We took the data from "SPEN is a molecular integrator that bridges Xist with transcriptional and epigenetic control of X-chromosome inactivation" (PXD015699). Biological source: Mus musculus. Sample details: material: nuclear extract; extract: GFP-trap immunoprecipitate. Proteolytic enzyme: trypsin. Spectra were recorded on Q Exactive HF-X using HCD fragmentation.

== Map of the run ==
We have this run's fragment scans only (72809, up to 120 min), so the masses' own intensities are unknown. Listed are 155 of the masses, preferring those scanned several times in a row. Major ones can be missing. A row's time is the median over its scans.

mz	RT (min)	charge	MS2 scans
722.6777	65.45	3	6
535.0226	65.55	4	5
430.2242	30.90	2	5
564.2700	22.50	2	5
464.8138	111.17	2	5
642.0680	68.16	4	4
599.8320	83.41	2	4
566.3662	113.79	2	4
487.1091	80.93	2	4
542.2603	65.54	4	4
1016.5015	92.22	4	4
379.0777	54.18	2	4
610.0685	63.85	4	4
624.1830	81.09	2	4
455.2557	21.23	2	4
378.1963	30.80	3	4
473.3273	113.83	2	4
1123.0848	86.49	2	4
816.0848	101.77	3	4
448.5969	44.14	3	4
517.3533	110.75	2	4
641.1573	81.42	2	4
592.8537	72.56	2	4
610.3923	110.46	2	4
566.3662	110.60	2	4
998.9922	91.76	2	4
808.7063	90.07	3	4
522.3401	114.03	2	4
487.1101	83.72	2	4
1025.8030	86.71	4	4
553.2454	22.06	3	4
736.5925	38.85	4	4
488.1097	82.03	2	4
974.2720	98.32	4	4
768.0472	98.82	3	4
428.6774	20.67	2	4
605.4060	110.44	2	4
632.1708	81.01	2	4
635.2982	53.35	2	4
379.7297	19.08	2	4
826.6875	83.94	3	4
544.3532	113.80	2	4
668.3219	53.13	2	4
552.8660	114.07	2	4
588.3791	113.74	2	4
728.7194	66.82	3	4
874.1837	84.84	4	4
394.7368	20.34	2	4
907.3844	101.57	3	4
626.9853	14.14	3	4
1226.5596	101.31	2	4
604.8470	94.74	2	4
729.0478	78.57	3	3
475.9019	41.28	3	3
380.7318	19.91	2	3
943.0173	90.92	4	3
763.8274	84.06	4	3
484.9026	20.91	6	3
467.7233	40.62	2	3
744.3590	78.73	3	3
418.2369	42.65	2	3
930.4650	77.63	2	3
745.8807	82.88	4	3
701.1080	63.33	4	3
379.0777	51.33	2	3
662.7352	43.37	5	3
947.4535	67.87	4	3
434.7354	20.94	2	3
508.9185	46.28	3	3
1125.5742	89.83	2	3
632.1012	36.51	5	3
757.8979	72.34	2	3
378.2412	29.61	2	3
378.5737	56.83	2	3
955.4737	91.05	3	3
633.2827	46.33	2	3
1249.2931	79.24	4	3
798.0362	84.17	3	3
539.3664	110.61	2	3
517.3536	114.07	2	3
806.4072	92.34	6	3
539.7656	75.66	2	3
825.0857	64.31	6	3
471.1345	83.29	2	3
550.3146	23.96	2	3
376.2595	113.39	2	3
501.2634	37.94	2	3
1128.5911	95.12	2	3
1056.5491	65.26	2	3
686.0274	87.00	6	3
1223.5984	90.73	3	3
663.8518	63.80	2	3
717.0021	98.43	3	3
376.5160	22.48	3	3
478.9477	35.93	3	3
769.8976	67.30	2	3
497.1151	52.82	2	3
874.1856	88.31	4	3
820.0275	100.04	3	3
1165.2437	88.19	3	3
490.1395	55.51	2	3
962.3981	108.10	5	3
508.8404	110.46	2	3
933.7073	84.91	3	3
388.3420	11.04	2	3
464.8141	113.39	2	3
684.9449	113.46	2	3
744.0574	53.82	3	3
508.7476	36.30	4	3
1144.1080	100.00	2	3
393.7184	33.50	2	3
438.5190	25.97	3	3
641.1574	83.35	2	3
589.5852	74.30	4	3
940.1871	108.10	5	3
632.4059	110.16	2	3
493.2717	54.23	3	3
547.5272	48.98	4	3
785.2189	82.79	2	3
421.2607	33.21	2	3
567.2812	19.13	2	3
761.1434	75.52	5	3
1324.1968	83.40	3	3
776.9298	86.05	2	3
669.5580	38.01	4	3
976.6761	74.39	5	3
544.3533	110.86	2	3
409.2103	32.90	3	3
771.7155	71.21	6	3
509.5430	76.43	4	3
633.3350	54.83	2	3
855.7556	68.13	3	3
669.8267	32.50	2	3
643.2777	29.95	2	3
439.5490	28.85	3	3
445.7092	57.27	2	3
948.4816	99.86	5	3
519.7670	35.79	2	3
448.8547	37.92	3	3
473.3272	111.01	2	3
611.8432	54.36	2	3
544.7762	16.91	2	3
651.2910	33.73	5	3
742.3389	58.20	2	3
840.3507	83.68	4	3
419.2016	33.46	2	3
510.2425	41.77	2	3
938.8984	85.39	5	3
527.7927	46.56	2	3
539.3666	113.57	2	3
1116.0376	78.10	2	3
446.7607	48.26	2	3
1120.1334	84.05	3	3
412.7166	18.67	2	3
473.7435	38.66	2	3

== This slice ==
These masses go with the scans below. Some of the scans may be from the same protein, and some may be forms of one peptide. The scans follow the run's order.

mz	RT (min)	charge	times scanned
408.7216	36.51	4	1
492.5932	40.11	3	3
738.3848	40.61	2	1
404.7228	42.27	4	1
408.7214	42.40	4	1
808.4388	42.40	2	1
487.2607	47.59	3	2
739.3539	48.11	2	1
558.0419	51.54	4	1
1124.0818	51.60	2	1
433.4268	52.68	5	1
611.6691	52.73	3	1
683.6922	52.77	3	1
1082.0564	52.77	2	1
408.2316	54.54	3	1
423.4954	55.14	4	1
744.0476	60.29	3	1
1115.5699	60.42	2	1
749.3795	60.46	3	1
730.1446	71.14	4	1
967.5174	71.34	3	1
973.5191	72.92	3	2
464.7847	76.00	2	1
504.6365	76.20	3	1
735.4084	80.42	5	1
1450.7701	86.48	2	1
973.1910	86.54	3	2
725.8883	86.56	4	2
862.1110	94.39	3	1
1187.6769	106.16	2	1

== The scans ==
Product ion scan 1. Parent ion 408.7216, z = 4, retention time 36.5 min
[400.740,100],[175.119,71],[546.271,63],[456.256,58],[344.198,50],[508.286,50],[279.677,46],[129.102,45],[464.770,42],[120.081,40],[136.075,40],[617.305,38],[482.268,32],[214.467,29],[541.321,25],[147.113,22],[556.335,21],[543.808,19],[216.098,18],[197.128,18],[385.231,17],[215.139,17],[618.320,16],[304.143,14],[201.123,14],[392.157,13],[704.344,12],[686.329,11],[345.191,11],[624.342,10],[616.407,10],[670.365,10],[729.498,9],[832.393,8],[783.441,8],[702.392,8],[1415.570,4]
Marked peaks: y1 (175.119), SQ internal (216.098), y5(2+) (279.677), b2 (304.143), y6(2+) (344.198), y3-NH3 (385.231), y7(2+) (400.740), y8-NH3(2+) (456.256), y8(2+) (464.770), b4-CH4SO (482.268), y9(2+) (508.286), y5-NH3 (541.321), y10(2+) (543.808), b4 (546.271), b5 (617.305), y6-NH3 (670.365), b6-H2O (686.329), b6 (704.344), y7-NH3 (783.441), b7 (832.393)
Call: M[+15.9949]RLEASQLEGVARR
How sure: very high
Other contenders: none

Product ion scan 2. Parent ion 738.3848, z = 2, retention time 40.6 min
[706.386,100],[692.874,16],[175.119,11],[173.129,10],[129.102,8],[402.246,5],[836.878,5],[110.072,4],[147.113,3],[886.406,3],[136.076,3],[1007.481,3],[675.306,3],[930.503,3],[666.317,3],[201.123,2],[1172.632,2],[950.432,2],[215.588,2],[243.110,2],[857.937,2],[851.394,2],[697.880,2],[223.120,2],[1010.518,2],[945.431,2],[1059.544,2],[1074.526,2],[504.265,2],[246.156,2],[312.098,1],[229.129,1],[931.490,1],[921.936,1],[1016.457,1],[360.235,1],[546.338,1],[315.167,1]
Marked peaks: y1 (175.119), y2-NH3 (229.129), y2 (246.156), y4 (402.246), parent-CH4SO(2+) (706.386), y9 (930.503), y10 (1059.544), b9 (1074.526), y11 (1172.632)
Call: M[+15.9949]RLEASQLEGVAR
How sure: high
Other contenders: none

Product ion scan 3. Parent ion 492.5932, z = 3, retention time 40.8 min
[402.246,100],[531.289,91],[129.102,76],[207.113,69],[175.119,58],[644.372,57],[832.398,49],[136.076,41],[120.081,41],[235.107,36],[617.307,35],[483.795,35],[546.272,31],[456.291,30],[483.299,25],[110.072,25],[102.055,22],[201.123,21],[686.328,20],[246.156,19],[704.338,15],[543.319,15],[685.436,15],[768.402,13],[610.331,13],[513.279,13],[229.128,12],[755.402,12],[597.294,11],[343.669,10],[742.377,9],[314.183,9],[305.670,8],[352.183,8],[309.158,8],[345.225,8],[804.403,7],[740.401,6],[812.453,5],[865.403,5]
Same neutral mass as scan 2, in a different charge state and at about the same time. Shared peaks include that scan's y1, y2 and y4.
Marked peaks: Imm-E (102.055), y1 (175.119), y2-NH3 (229.128), y2 (246.156), b5(2+) (309.158), b6-H2O(2+) (343.669), y3 (345.225), y4 (402.246), y5-H2O (513.279), y5 (531.289), b4 (546.272), b5 (617.307), y6 (644.372), b6-H2O (686.328), b6 (704.338), y7-NH3 (755.402), b7-CH4SO (768.402), a7 (804.403), b7 (832.398)
Call: M[+15.9949]RLEASQLEGVAR
How sure: very high
Other contenders: none

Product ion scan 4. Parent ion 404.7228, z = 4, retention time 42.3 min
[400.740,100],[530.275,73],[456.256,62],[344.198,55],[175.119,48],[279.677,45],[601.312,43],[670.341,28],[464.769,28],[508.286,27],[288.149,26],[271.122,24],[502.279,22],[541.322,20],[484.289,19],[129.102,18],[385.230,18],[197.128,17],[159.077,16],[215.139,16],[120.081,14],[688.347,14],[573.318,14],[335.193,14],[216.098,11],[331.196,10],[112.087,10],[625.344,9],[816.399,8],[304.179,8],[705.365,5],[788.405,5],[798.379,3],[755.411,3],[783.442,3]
Compared with scan 1, this peptide measures about 16.00 Da lighter. Shared peaks include scan 1's y1, y5(2+), y6(2+), y7(2+), y8(2+) and y9(2+). Shifted by that mass: that scan's b2 to 288.149, b4 to 530.275, b5 to 601.312, b6 to 688.347, b7 to 816.399.
Marked peaks: Imm-R-NH3 (112.087), AS internal (159.077), y1 (175.119), SQ internal (216.098), b2-NH3 (271.122), y5(2+) (279.677), b2 (288.149), y6-H2O(2+) (335.193), y6(2+) (344.198), y3-NH3 (385.230), y7(2+) (400.740), y8-NH3(2+) (456.256), y8(2+) (464.769), a4 (502.279), y9(2+) (508.286), b4 (530.275), y5-NH3 (541.322), a5 (573.318), b5 (601.312), b6 (688.347), y7-NH3 (783.442), a7 (788.405), b7 (816.399)
Call: MRLEASQLEGVARR
How sure: very high
Other contenders: none

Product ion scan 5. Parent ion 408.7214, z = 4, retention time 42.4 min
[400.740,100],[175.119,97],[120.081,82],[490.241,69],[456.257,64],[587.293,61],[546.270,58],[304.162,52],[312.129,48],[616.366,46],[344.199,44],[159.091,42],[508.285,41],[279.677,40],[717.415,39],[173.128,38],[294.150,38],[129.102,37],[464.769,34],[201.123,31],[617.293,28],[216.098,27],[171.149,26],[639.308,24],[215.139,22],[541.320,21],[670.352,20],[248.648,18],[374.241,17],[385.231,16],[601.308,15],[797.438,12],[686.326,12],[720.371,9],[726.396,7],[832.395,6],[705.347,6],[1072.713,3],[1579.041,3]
Same precursor as scan 1, but 6 min later. The peaks in common include that scan's b4, b7, y1, y5(2+), y6(2+), y7(2+), y8(2+) and y9(2+).
Marked peaks: y1 (175.119), SQ internal (216.098), y5(2+) (279.677), y6(2+) (344.199), y3-NH3 (385.231), y7(2+) (400.740), y8-NH3(2+) (456.257), y8(2+) (464.769), y9(2+) (508.285), y5-NH3 (541.320), b4 (546.270), b6-H2O (686.326), b13-H2O(2+) (720.371), b7 (832.395)
Call: M[+15.9949]RLEASQLEGVARR
How sure: very high
Other contenders: none

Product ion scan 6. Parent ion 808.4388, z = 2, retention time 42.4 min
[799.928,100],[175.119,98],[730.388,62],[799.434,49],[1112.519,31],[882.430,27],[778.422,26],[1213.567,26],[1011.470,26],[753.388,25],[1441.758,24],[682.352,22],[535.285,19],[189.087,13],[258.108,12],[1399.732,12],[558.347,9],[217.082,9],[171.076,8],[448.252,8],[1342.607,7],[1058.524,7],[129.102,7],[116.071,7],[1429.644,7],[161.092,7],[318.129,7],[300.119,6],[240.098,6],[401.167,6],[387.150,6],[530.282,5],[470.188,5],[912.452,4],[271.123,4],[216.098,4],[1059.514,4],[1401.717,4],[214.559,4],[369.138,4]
Marked peaks: y1 (175.119), SQ internal (216.098), b2-NH3 (271.123), y5 (558.347), parent-H2O(2+) (799.434), parent-NH3(2+) (799.928), b8-NH3 (912.452), b9 (1058.524), b13 (1441.758)
Call: MRLEASQLEGVARR
How sure: low
Other contenders: none
Probably mixed in: STSETTEEAFSSSVR (2+, m/z 809.37): b2 (189.087), y4 (448.252), y5 (535.285), y6 (682.352), y7 (753.388), y8 (882.430), y9 (1011.470), y10 (1112.519), y11 (1213.567), y12 (1342.607), y13 (1429.644)

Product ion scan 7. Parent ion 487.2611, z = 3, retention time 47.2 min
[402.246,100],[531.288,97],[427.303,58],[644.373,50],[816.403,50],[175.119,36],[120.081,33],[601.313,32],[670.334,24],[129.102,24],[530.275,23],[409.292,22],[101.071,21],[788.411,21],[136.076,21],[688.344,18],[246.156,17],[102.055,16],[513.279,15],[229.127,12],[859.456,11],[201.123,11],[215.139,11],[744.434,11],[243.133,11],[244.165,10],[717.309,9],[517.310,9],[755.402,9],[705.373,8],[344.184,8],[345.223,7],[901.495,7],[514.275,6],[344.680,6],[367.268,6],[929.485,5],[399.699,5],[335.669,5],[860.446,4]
Relative to scan 2, the neutral mass is about 15.99 Da lighter. Shared peaks include that scan's y1, y2 and y4.
Marked peaks: Imm-Q (101.071), Imm-E (102.055), y1 (175.119), LE-CO internal (215.139), y2-NH3 (229.127), LE internal (243.133), y2 (246.156), b6-H2O(2+) (335.669), b6(2+) (344.680), y3 (345.223), b7-H2O(2+) (399.699), y4 (402.246), y5-H2O (513.279), b4 (530.275), y5 (531.288), b5 (601.313), y6 (644.373), b6-H2O (670.334), b6 (688.344), y7-NH3 (755.402), a7 (788.411), b7 (816.403), y8 (859.456), a8 (901.495), b8 (929.485)
Call: MRLEASQLEGVAR
How sure: very high
Other contenders: none

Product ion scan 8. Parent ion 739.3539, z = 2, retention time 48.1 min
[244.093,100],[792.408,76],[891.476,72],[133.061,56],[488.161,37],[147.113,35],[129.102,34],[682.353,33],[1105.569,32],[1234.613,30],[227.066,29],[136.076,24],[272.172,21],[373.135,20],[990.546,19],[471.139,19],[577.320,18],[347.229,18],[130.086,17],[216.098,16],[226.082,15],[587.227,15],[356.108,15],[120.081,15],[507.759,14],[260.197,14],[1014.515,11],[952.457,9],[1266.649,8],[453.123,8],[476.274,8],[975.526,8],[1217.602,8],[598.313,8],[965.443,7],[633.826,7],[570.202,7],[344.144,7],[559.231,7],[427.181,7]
Marked peaks: y1-H2O (129.102), y1-NH3 (130.086), y1 (147.113), a2 (216.098), b2-H2O (226.082), b2-NH3 (227.066), b2 (244.093), y2 (260.197), EDV internal (344.144), y3 (347.229), b3-NH3 (356.108), b3 (373.135), b4-NH3 (471.139), y4 (476.274), b4 (488.161), b5-NH3 (570.202), y5 (577.320), b5 (587.227), y7 (792.408), y8 (891.476), y9 (990.546), y10 (1105.569), y11 (1234.613)
Call: DQEDVVSQTESLK
How sure: very high
Other contenders: none

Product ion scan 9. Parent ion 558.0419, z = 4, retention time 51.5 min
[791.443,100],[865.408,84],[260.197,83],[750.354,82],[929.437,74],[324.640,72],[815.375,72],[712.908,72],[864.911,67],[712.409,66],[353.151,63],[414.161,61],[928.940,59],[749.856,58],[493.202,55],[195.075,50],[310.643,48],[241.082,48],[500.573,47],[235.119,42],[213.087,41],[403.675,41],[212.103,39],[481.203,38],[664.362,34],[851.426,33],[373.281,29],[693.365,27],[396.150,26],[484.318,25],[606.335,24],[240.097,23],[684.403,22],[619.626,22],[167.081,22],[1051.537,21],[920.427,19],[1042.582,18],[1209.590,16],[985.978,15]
Marked peaks: PH internal (235.119), b2-H2O (240.097), b2-NH3 (241.082), y2 (260.197), b6(2+) (324.640), b7(2+) (353.151), y3 (373.281), b4-H2O (396.150), b8(2+) (403.675), b4 (414.161), y4-NH3 (484.318), b5-H2O (493.202), b17(3+) (619.626), PQRPVD internal (693.365), y12(2+) (712.409), y12(2+) M+1 (712.908), b14(2+) (749.856), b14(2+) M+1 (750.354), y14(2+) (791.443), b15(2+) (815.375), b16(2+) (864.911), b16(2+) M+1 (865.408), b17-NH3(2+) (920.427), b17(2+) (928.940), b17(2+) M+1 (929.437)
Call: QES[-18.0106]SPHGTPQRPVDMVQLLK
How sure: low
Other contenders: QESS[-18.0106]PHGTPQRPVDMVQLLK - low; QE[-18.0106]SSPHGTPQRPVDMVQLLK - very low
Positional isomers that this scan does not fully resolve.

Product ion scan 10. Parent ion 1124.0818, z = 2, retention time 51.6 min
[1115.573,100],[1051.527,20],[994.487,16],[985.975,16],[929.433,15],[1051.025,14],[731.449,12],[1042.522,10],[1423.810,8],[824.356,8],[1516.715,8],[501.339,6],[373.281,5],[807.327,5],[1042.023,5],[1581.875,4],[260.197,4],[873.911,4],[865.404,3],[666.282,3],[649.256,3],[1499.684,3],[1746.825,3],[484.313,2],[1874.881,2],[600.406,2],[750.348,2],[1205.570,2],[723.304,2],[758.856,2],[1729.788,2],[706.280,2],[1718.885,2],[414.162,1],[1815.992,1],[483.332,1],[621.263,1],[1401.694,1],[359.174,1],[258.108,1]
Marked peaks: b2 (258.108), y2 (260.197), MVQ internal (359.174), y3 (373.281), b4-H2O (414.162), y4-H2O (483.332), y4-NH3 (484.313), y4 (501.339), y5 (600.406), b6-NH3 (649.256), b6 (666.282), b7-NH3 (706.280), b7 (723.304), y6 (731.449), b14-NH3(2+) (750.348), b14(2+) (758.856), b8-NH3 (807.327), b8 (824.356), b16-NH3(2+) (865.404), b16(2+) (873.911), b17-NH3(2+) (929.433), b18-NH3(2+) (985.975), b18(2+) (994.487), b19-H2O(2+) (1042.023), b19-NH3(2+) (1042.522), b19(2+) (1051.025), b19(2+) M+1 (1051.527), parent-NH3(2+) (1115.573), b11 (1205.570), b13 (1401.694), y12 (1423.810), b14-NH3 (1499.684), b14 (1516.715), y14 (1581.875), b16-NH3 (1729.788), b16 (1746.825), y16 (1815.992), b17 (1874.881)
Call: QESSPHGTPQRPVDMVQLLK
How sure: very high
Other contenders: none

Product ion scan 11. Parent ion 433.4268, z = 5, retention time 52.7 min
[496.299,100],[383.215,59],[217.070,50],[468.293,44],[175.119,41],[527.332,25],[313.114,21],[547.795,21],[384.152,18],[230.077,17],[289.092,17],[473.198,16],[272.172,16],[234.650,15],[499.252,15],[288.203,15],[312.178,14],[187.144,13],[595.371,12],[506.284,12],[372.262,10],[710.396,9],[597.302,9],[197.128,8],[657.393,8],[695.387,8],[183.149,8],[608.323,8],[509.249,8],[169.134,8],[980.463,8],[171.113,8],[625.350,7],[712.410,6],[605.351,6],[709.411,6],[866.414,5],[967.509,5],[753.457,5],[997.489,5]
Marked peaks: AV internal (171.113), y1 (175.119), b2 (230.077), y2 (312.178), b3-H2O (313.114), y3 (383.215), b4-H2O (384.152), b5 (473.198), y4 (496.299), y5 (595.371), y6 (709.411), y9 (967.509)
Call: NDTAAVQLHFVSGNNVLAHR
How sure: high
Other contenders: none

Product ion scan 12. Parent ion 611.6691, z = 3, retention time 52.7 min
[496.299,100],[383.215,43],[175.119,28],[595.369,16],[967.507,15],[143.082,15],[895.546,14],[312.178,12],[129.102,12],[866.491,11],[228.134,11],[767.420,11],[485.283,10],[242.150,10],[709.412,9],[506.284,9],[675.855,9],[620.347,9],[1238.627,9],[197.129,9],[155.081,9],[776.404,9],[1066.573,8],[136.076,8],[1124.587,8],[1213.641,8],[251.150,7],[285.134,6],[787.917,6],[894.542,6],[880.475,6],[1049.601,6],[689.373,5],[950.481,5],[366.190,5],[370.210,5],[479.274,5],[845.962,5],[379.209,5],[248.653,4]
Relative to scan 11, this peptide measures about 330.11 Da lighter. Recurring here: scan 11's y1, y2, y3, y4, y5, y6 and y9. Shifted by that mass: scan 11's b5 to 143.082 (b2 here).
Marked peaks: b2 (143.082), y1 (175.119), VQ internal (228.134), b3 (242.150), y4(2+) (248.653), LH internal (251.150), HF internal (285.134), y2 (312.178), y3-NH3 (366.190), b4 (370.210), QLH internal (379.209), y3 (383.215), y4-NH3 (479.274), y4 (496.299), y5 (595.369), b6 (620.347), y12(2+) (675.855), y6 (709.412), b7 (767.420), y14-NH3(2+) (787.917), y15(2+) (845.962), b8 (866.491), y8 (880.475), y9-NH3 (950.481), y9 (967.507), y10 (1066.573), b11 (1124.587), y11 (1213.641), b12 (1238.627)
Call: AAVQLHFVSGNNVLAHR
How sure: very high
Other contenders: none

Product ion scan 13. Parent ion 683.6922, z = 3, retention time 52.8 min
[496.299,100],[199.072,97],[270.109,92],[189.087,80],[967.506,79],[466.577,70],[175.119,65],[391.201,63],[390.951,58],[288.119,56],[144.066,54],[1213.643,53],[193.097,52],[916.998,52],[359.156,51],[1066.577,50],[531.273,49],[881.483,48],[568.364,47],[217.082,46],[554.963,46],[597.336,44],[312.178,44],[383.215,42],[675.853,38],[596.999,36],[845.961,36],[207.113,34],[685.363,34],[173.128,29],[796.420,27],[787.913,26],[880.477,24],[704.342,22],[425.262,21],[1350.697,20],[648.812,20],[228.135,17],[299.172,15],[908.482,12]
Against scan 11, this peptide measures about 114.04 Da lighter. Shared peaks include scan 11's y1, y2, y3, y4 and y9. Moved by the same mass: scan 11's b5 to 359.156 (b4 here).
Marked peaks: y1 (175.119), a2 (189.087), b2-H2O (199.072), b2 (217.082), VQ internal (228.135), b3-H2O (270.109), b3 (288.119), AVQ internal (299.172), y2 (312.178), b4 (359.156), y3 (383.215), y4 (496.299), y12(2+) (675.853), y14-NH3(2+) (787.913), y14(2+) (796.420), y15(2+) (845.961), y8 (880.477), y16(2+) (881.483), y17-NH3(2+) (908.482), y17(2+) (916.998), y9 (967.506), y10 (1066.577), y11 (1213.643), y12 (1350.697)
Call: DTAAVQLHFVSGNNVLAHR
How sure: very high
Other contenders: none

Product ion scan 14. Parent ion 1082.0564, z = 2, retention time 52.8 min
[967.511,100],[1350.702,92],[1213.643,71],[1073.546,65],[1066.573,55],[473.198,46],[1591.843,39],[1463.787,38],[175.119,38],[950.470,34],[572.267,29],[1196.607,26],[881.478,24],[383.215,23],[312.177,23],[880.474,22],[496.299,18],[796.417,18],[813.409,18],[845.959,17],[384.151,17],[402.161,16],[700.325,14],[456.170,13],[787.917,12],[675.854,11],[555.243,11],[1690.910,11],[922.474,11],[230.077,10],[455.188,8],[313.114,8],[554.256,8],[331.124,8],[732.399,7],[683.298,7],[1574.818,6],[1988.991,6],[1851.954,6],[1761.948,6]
The same neutral mass as scan 11, in a different charge state and at about the same time. Recurring here: scan 11's b2, b5, y1, y2, y3, y4 and y9.
Marked peaks: y1 (175.119), b2 (230.077), y2 (312.177), b3-H2O (313.114), b3 (331.124), y3 (383.215), b4-H2O (384.151), b4 (402.161), b5-H2O (455.188), b5-NH3 (456.170), b5 (473.198), y4 (496.299), b6-H2O (554.256), b6-NH3 (555.243), b6 (572.267), y12(2+) (675.854), b7-NH3 (683.298), b7 (700.325), y13(2+) (732.399), y14-NH3(2+) (787.917), b8 (813.409), y15(2+) (845.959), y8 (880.474), y16(2+) (881.478), a9 (922.474), b9 (950.470), y9 (967.511), y10 (1066.573), parent-NH3(2+) (1073.546), b11 (1196.607), y11 (1213.643), y12 (1350.702), y13 (1463.787), y14-NH3 (1574.818), y14 (1591.843), y15 (1690.910), y16 (1761.948), b19 (1988.991)
Call: NDTAAVQLHFVSGNNVLAHR
How sure: very high
Other contenders: none

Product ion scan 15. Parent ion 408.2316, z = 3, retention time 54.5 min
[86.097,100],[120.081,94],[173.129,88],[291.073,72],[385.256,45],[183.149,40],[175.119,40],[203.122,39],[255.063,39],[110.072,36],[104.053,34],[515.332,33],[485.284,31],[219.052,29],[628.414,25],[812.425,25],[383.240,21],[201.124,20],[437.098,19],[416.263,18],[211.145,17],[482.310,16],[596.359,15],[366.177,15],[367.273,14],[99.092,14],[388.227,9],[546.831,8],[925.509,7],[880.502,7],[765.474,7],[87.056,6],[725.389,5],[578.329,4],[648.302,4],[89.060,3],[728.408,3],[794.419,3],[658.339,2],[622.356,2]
Marked peaks: Imm-L/I (86.097), a2 (173.129), y1 (175.119), b2 (201.124), y3 (385.256), y4 (482.310), y6 (596.359), y7 (725.389), y8-H2O (794.419), y8 (812.425), y9 (925.509)
Call: SLPLSEGGPPLR
How sure: very high
Other contenders: none

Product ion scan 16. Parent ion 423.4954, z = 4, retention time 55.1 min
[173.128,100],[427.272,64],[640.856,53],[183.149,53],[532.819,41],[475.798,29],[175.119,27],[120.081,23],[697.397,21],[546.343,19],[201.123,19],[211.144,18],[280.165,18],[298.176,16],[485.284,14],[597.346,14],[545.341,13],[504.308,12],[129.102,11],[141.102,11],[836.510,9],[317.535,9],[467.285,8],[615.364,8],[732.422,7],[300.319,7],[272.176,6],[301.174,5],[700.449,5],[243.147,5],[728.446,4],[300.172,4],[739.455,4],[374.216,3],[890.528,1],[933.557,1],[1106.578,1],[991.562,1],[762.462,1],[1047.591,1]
Marked peaks: a2 (173.128), y1 (175.119), LP-CO internal (183.149), b2 (201.123), LP internal (211.144), b3-H2O (280.165), b3 (298.176), y8(3+) (317.535), y3 (374.216), y7(2+) (427.272), y8-NH3(2+) (467.285), y8(2+) (475.798), y9(2+) (504.308), y10(2+) (532.819), y11(2+) (597.346), y12(2+) (640.856), y13(2+) (697.397), y6-NH3 (739.455), y7-NH3 (836.510), y8-NH3 (933.557)
Call: SLPLSEGGPPLRIAQR
How sure: very high
Other contenders: none

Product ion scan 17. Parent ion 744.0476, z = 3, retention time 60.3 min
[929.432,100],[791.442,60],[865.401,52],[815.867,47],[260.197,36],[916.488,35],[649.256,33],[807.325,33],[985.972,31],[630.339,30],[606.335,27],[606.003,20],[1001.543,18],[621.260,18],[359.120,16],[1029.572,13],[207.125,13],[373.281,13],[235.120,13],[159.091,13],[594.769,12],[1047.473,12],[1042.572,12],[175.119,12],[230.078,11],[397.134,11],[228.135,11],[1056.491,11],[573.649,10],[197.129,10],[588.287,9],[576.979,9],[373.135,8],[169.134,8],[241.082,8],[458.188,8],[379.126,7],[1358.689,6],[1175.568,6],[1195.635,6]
Relative to scan 10, this peptide measures about 17.03 Da lighter. The peaks in common include that scan's y2 and y3. Moved by the same mass, divided by the ion's charge: that scan's b2 to 241.082, b6 to 649.256, b8 to 807.325, b16(2+) to 865.401, b18(2+) to 985.972.
Marked peaks: PV-CO internal (169.134), PV internal (197.129), PH-CO internal (207.125), VQ internal (228.135), PH internal (235.120), b2 (241.082), y2 (260.197), y3 (373.281), b4-H2O (397.134), b11(2+) (594.769), a6 (621.260), b6 (649.256), y14(2+) (791.442), b8 (807.325), b15(2+) (815.867), b16(2+) (865.401), b17(2+) (929.432), b18(2+) (985.972)
Call: [-17.0265]-QESSPHGTPQRPVDMVQLLK
How sure: high
Other contenders: none

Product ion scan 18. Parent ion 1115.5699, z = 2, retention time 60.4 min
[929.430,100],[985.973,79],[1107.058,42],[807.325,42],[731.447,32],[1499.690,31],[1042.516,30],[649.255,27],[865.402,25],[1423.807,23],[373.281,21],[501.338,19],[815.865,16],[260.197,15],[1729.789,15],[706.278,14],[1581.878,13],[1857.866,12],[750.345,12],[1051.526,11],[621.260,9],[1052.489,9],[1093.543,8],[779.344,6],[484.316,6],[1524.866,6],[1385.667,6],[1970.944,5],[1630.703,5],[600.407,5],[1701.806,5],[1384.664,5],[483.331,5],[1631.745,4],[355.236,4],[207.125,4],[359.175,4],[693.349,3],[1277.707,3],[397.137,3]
The same neutral mass as scan 17, in a different charge state and at about the same time. Shared peaks include that scan's b6, b8, b15(2+), b16(2+), b17(2+), b18(2+), y2 and y3.
Marked peaks: y2 (260.197), QLL internal (355.236), MVQ internal (359.175), y3 (373.281), b4-H2O (397.137), y4-H2O (483.331), y4-NH3 (484.316), y4 (501.338), y5 (600.407), a6 (621.260), b6 (649.255), b7 (706.278), y6 (731.447), b14(2+) (750.345), b8 (807.325), b15(2+) (815.865), b16(2+) (865.402), b17(2+) (929.430), b18(2+) (985.973), b19(2+) (1042.516), y19-NH3(2+) (1051.526), parent-NH3(2+) (1107.058), b13 (1384.664), b13 M+1 (1385.667), y12 (1423.807), b14 (1499.690), y13 (1524.866), y14 (1581.878), a16 (1701.806), b16 (1729.789), b17 (1857.866), b18 (1970.944)
Call: [-17.0265]-QESSPHGTPQRPVDMVQLLK
How sure: very high
Other contenders: none

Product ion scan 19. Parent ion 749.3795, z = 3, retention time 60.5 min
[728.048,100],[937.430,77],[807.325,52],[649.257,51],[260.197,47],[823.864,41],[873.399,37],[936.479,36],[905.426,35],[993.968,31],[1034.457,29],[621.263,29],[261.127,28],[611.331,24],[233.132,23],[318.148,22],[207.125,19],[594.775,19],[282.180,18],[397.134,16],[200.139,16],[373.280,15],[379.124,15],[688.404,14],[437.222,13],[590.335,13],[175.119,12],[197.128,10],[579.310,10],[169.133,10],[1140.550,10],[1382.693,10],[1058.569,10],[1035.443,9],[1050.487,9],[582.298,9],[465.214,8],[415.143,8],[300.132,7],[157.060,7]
Against scan 18, this peptide measures about 15.99 Da heavier. Shared peaks include that scan's b6, b8, y2 and y3. Shifted by that mass, divided by the ion's charge: scan 18's b15(2+) to 823.864, b16(2+) to 873.399, b17(2+) to 937.430, b18(2+) to 993.968.
Marked peaks: PV-CO internal (169.133), PV internal (197.128), y2 (260.197), y3 (373.280), b4-H2O (397.134), b4 (415.143), b11(2+) (594.775), a6 (621.263), b6 (649.257), parent-CH4SO(3+) (728.048), b8 (807.325), b15(2+) (823.864), b16(2+) (873.399), b17(2+) (937.430), b18(2+) (993.968)
Call: [-17.0265]-QESSPHGTPQRPVDM[+15.9949]VQLLK
How sure: high
Other contenders: none

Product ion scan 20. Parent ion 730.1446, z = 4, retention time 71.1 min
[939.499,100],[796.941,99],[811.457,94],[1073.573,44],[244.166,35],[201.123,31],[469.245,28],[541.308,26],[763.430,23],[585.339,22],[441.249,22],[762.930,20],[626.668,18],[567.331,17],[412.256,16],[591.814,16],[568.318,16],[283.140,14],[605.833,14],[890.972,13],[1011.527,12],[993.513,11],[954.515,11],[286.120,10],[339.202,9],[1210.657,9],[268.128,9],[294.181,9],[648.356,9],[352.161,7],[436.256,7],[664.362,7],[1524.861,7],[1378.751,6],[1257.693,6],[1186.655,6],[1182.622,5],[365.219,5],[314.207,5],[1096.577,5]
Marked peaks: y2 (244.166), PAN internal (283.140), b3 (339.202), PPGL internal (365.219), y4 (412.256), PPGLA internal (436.256), b4-NH3 (469.245), y16(3+) (541.308), b5-H2O (567.331), b5-NH3 (568.318), b5 (585.339), y15(2+) (762.930), y15(2+) M+1 (763.430), y16(2+) (811.457), b10-H2O (993.513), b10 (1011.527), y10 (1073.573), y11 (1186.655), y12 (1257.693), y15 (1524.861)
Call: QPLFVPANSGPSTPPGLALPHAEVQPAPK
How sure: high
Other contenders: none

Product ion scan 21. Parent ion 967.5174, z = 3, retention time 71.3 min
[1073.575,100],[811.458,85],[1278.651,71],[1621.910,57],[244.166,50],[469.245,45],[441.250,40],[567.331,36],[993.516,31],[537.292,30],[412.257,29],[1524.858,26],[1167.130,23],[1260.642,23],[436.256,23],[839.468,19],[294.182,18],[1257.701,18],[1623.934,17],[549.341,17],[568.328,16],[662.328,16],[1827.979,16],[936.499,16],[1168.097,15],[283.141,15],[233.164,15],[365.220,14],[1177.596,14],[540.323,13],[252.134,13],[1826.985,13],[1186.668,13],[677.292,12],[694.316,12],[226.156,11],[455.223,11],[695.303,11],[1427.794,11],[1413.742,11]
Compared with scan 20, this peptide measures about 17.02 Da lighter. Recurring here: that scan's y2, y4, y10, y11, y12, y15 and y16(2+).
Marked peaks: y2-H2O (226.156), y2 (244.166), PPG internal (252.134), PAN internal (283.141), a3 (294.182), PPGL internal (365.220), y4 (412.257), PPGLA internal (436.256), a4 (441.250), b4 (469.245), y10(2+) (537.292), PPGLAL internal (549.341), PHAEVQ internal (662.328), y16(2+) (811.458), y8 (839.468), y10 (1073.575), y24(2+) (1167.130), y11 (1186.668), y12 (1257.701), y14 (1427.794), y15 (1524.858), y16 (1621.910), b19 (1827.979)
Call: [-17.0265]-QPLFVPANSGPSTPPGLALPHAEVQPAPK
How sure: high
Other contenders: none

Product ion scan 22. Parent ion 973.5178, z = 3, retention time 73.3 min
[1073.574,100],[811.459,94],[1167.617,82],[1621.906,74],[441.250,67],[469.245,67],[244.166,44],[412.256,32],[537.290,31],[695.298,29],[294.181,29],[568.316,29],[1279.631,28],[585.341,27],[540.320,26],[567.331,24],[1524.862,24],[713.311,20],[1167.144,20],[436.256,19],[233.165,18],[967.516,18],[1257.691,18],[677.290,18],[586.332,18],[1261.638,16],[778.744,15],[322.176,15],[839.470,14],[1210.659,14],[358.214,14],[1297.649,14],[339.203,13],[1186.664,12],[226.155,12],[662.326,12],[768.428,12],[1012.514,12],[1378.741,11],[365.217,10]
Relative to scan 20, this peptide measures about 0.98 Da heavier. Shared peaks include scan 20's b5, y2, y4, y10, y11, y12, y15 and y16(2+). Moved by the same mass: that scan's b10 to 1012.514.
Marked peaks: y2-H2O (226.155), y2 (244.166), b3-NH3 (322.176), b3 (339.203), PLF internal (358.214), PPGL internal (365.217), y4 (412.256), PPGLA internal (436.256), b4-NH3 (469.245), y10(2+) (537.290), y5 (540.320), b5-H2O (567.331), b5-NH3 (568.316), b5 (585.341), PHAEVQ internal (662.326), y7 (768.428), y16(2+) (811.459), y8 (839.470), parent-H2O(3+) (967.516), b10 (1012.514), y10 (1073.574), y24(2+) (1167.617), y11 (1186.664), y12 (1257.691), b13-H2O (1279.631), b13 (1297.649), y15 (1524.862), y16 (1621.906)
Call: QPLFVPAN[+0.9840]SGPSTPPGLALPHAEVQPAPK
How sure: moderate
Other contenders: none

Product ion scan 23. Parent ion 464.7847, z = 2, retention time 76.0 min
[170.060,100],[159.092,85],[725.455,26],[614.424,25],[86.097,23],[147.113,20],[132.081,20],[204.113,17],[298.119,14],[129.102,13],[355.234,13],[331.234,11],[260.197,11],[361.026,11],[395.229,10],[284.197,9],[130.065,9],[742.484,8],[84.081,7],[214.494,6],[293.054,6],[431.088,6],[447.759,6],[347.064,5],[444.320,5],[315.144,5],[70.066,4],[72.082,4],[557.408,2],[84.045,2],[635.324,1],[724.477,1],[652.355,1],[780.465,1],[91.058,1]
Marked peaks: Imm-Q-NH3 (84.045), Imm-K-NH3 (84.081), Imm-L/I (86.097), y1-H2O (129.102), y1 (147.113), Imm-W (159.092), y2 (260.197), GLL internal (284.197), b2-NH3 (298.119), b2 (315.144), y3 (331.234), GLLA internal (355.234), y4 (444.320), y5 (557.408), y6 (614.424), y7-NH3 (725.455), y7 (742.484)
Call: WQGLLALK
How sure: very high
Other contenders: none

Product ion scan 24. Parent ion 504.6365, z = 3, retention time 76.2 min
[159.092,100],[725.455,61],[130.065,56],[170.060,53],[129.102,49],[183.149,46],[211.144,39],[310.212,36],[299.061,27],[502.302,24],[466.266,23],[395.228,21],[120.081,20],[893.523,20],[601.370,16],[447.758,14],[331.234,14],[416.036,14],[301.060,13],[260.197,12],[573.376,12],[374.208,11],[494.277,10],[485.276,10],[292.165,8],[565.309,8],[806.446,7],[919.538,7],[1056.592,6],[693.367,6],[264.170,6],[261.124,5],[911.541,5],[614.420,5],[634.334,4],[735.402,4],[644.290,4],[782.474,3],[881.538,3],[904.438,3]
Compared with scan 23, the neutral mass is about 583.33 Da heavier. Shared peaks include scan 23's y2, y3 and y6.
Marked peaks: y1-H2O (129.102), Imm-W (159.092), y2 (260.197), a2 (264.170), b2 (292.165), PIV internal (310.212), y3 (331.234), YPI internal (374.208), Q[-17.0265]GLL internal (395.228), y8-NH3(2+) (447.758), b4-NH3 (485.276), b4 (502.302), a5 (573.376), b5 (601.370), y6 (614.420), y7 (725.455), y8 (911.541)
Call: KYPIVWQ[-17.0265]GLLALK
How sure: moderate
Other contenders: none

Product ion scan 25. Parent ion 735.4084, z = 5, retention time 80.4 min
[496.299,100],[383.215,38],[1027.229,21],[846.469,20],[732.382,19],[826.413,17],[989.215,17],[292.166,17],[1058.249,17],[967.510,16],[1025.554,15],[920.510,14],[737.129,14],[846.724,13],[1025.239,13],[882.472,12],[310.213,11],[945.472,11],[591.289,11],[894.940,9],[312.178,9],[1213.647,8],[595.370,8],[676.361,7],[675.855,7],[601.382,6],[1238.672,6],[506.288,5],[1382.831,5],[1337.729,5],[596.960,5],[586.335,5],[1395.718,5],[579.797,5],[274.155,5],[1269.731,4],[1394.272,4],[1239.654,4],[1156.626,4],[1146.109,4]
Compared with scan 14, the neutral mass is about 1509.91 Da heavier. The peaks in common include scan 14's y2, y3, y4, y9, y11 and y12(2+).
Marked peaks: b2-H2O (274.155), b2 (292.166), PIV internal (310.213), y2 (312.178), y3 (383.215), y4 (496.299), y5 (595.370), y12(2+) (675.855), y12(2+) M+1 (676.361), y9 (967.510), y21(2+) (1146.109), y11 (1213.647), b11 (1269.731), b12 (1382.831)
Call: KYPIVWQGLLALKNDTAAVQLHFVSGNNVLAHR
How sure: high
Other contenders: none

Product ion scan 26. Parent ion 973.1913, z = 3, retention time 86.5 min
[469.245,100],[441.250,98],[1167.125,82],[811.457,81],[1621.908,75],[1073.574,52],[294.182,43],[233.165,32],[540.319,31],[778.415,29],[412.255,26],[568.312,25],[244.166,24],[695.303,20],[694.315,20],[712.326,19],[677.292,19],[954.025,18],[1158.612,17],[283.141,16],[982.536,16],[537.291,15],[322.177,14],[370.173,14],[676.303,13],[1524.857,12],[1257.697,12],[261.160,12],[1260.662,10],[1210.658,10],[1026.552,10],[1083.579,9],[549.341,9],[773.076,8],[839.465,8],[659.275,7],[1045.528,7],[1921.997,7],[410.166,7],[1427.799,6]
The same neutral mass as scan 20, at another charge, but 15 min later. The peaks in common include scan 20's y2, y4, y10, y12, y15 and y16(2+).
Marked peaks: LF-CO internal (233.165), y2 (244.166), LF internal (261.160), PAN internal (283.141), b3-NH3 (322.177), PANS internal (370.173), y4 (412.255), b4-NH3 (469.245), y10(2+) (537.291), y5 (540.319), PPGLAL internal (549.341), b5-NH3 (568.312), y16(2+) (811.457), y8 (839.465), y19(2+) (954.025), y20(2+) (982.536), y10 (1073.574), y24-NH3(2+) (1158.612), y24(2+) (1167.125), y12 (1257.697), y14 (1427.799), y15 (1524.857), y16 (1621.908)
Call: QPLFVPANSGPSTPPGLALPHAEVQPAPK
How sure: high
Other contenders: none

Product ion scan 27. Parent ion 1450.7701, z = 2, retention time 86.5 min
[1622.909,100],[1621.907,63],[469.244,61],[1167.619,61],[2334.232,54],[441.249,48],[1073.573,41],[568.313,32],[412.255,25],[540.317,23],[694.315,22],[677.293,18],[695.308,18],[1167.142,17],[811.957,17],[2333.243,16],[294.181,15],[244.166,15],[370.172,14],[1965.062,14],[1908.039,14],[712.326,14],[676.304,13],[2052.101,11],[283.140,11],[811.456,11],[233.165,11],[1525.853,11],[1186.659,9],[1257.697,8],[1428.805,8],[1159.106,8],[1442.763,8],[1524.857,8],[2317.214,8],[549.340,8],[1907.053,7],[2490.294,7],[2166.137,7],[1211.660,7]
Same neutral mass as scan 21, at another charge, but 15 min later. Recurring here: scan 21's y2, y4, y10, y11, y12, y15, y16 and y16(2+).
Marked peaks: y2 (244.166), PAN internal (283.140), a3 (294.181), PANS internal (370.172), y4 (412.255), a4 (441.249), b4 (469.244), y5 (540.317), PPGLAL internal (549.340), b5 (568.313), y16(2+) (811.456), y16(2+) M+1 (811.957), y10 (1073.573), y11 (1186.659), y12 (1257.697), y15 (1524.857), y15 M+1 (1525.853), y16 (1621.907), y16 M+1 (1622.909), y19 (1907.053), y24 (2333.243)
Call: [-17.0265]-QPLFVPANSGPSTPPGLALPHAEVQPAPK
How sure: high
Other contenders: none

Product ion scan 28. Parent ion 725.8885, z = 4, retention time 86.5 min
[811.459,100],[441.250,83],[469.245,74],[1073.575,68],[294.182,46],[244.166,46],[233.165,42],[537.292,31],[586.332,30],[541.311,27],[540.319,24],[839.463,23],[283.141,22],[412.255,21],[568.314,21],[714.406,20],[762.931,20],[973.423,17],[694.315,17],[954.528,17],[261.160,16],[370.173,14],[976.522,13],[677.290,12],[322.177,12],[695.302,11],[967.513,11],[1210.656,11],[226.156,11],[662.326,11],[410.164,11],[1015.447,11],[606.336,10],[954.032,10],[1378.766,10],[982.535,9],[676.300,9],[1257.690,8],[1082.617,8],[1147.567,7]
Same neutral mass as scan 27, at another charge and at about the same time. Shared peaks include scan 27's b4, b5, y2, y4, y5, y10, y12 and y16(2+).
Marked peaks: y2-H2O (226.156), LF-CO internal (233.165), y2 (244.166), LF internal (261.160), PAN internal (283.141), a3 (294.182), b3 (322.177), PANS internal (370.173), y4 (412.255), a4 (441.250), b4 (469.245), y10(2+) (537.292), y5 (540.319), y16(3+) (541.311), b5 (568.314), PHAEVQ internal (662.326), y14(2+) (714.406), y15(2+) (762.931), y16(2+) (811.459), y8 (839.463), y19(2+) (954.032), y19(2+) M+1 (954.528), parent(3+) (967.513), y9 (976.522), y20(2+) (982.535), y10 (1073.575), y12 (1257.690)
Call: [-17.0265]-QPLFVPANSGPSTPPGLALPHAEVQPAPK
How sure: very high
Other contenders: none

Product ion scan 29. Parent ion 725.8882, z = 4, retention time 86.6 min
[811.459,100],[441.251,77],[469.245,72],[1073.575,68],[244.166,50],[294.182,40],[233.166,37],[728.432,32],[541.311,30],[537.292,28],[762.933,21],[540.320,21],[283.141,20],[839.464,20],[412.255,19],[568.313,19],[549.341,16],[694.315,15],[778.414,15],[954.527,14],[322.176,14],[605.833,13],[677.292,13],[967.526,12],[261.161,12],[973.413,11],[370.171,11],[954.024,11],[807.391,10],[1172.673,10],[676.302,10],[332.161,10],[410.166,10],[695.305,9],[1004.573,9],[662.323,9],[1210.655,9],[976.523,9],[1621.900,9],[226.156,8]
Same precursor as scan 28 and at about the same time. The peaks in common include that scan's y8, y9, y10, y10(2+), y15(2+), y16(2+), y16(3+) and y19(2+).
Marked peaks: y2-H2O (226.156), LF-CO internal (233.166), y2 (244.166), LF internal (261.161), PAN internal (283.141), a3 (294.182), b3 (322.176), PANS internal (370.171), y4 (412.255), a4 (441.251), b4 (469.245), y10(2+) (537.292), y5 (540.320), y16(3+) (541.311), PPGLAL internal (549.341), b5 (568.313), PHAEVQ internal (662.323), y15(2+) (762.933), y24(3+) (778.414), y16(2+) (811.459), y8 (839.464), y19(2+) (954.024), y19(2+) M+1 (954.527), y9 (976.523), y10 (1073.575), y16 (1621.900)
Call: [-17.0265]-QPLFVPANSGPSTPPGLALPHAEVQPAPK
How sure: high
Other contenders: none

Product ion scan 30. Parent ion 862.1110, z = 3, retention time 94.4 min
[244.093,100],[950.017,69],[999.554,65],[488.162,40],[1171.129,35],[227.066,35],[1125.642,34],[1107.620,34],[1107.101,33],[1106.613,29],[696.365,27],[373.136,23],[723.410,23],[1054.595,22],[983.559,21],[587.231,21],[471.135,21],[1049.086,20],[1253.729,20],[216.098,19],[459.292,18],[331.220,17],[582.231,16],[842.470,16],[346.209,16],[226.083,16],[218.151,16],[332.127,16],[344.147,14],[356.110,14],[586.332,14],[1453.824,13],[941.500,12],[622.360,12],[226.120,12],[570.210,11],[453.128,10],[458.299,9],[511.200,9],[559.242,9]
Against scan 8, this peptide measures about 1106.62 Da heavier. Recurring here: that scan's b2, b3, b4 and b5. Moved by the same mass: that scan's y1 to 1253.729 (y11 here), y3 to 1453.824 (y13 here).
Marked peaks: a2 (216.098), y2 (218.151), b2-H2O (226.083), b2-NH3 (227.066), b2 (244.093), EDV internal (344.147), y3 (346.209), b3-NH3 (356.110), b3 (373.136), y4 (459.292), b4-NH3 (471.135), b4 (488.162), b5-NH3 (570.210), b5 (587.231), y5 (622.360), y6 (723.410), y15(2+) (842.470), y17-NH3(2+) (941.500), y17(2+) (950.017), y8 (983.559), y18(2+) (999.554), y19(2+) (1049.086), y9 (1054.595), y20(2+) (1106.613), y10-H2O (1107.620), y10 (1125.642), y21(2+) (1171.129), y11 (1253.729), y13 (1453.824)
Call: DQEDVVSQTESLKAAFITYLQAK
How sure: very high
Other contenders: none

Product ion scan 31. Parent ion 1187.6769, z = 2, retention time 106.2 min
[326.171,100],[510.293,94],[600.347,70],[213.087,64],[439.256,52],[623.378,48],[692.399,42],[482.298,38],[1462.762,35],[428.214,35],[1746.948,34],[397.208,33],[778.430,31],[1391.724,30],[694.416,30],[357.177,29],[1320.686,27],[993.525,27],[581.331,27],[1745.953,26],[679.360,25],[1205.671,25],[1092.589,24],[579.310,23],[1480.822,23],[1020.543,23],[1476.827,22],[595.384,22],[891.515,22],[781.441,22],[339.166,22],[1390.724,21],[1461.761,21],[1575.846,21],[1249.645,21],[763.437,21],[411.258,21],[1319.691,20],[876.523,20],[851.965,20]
Marked peaks: PDL internal (326.171), b4 (397.208), PDLL internal (439.256), a5 (482.298), b5 (510.293), a6 (595.384), b6 (623.378), b7 (694.416), b8-H2O (763.437), b8 (781.441), b9-H2O (876.523), y14 (1480.822)
Call: LAPDLLASISNISPHLMIVIASV
How sure: high
Other contenders: none

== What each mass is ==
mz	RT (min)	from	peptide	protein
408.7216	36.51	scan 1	M[+15.9949]RLEASQLEGVARR	Spen
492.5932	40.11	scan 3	M[+15.9949]RLEASQLEGVAR	Spen
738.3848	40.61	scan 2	M[+15.9949]RLEASQLEGVAR	Spen
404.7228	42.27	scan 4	MRLEASQLEGVARR	Spen
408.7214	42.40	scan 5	M[+15.9949]RLEASQLEGVARR	Spen
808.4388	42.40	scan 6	MRLEASQLEGVARR (uncertain)	Spen, if the peptide is right
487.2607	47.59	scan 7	MRLEASQLEGVAR	Spen
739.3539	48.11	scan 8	DQEDVVSQTESLK	Spen
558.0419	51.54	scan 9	QES[-18.0106]SPHGTPQRPVDMVQLLK (site uncertain)	Spen
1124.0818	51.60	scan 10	QESSPHGTPQRPVDMVQLLK	Spen
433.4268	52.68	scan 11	NDTAAVQLHFVSGNNVLAHR	Spen
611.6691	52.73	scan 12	AAVQLHFVSGNNVLAHR	Spen
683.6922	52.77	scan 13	DTAAVQLHFVSGNNVLAHR	Spen
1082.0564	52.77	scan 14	NDTAAVQLHFVSGNNVLAHR	Spen
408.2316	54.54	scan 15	SLPLSEGGPPLR	Spen
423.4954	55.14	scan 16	SLPLSEGGPPLRIAQR	Spen
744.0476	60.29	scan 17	[-17.0265]-QESSPHGTPQRPVDMVQLLK	Spen
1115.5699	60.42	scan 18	[-17.0265]-QESSPHGTPQRPVDMVQLLK	Spen
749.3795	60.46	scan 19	[-17.0265]-QESSPHGTPQRPVDM[+15.9949]VQLLK	Spen
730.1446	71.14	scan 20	QPLFVPANSGPSTPPGLALPHAEVQPAPK	Spen
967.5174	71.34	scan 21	[-17.0265]-QPLFVPANSGPSTPPGLALPHAEVQPAPK	Spen
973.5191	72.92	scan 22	QPLFVPAN[+0.9840]SGPSTPPGLALPHAEVQPAPK (uncertain)	Spen, if the peptide is right
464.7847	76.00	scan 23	WQGLLALK	Spen
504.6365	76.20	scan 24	KYPIVWQ[-17.0265]GLLALK (uncertain)	Spen, if the peptide is right
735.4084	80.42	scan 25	KYPIVWQGLLALKNDTAAVQLHFVSGNNVLAHR	Spen
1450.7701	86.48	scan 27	[-17.0265]-QPLFVPANSGPSTPPGLALPHAEVQPAPK	Spen
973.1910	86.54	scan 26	QPLFVPANSGPSTPPGLALPHAEVQPAPK	Spen
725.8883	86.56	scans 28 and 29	[-17.0265]-QPLFVPANSGPSTPPGLALPHAEVQPAPK	Spen
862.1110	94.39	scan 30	DQEDVVSQTESLKAAFITYLQAK	Spen
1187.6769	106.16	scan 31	LAPDLLASISNISPHLMIVIASV	Spen

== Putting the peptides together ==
- Scans 1, 2, 3, 4, 5, 7, 8, 9, 10, 11, 12, 13, 14, 15, 16, 17, 18, 19, 20, 21, 23, 25, 26, 27, 28, 29, 30 and 31: 14 peptides of Msx2-interacting protein (Spen, Q62504). These scans cover residues 3435-3546, 3564-3586 and 3622-3644 of its 3644 residues. Scans 6, 22 and 24 may belong here too.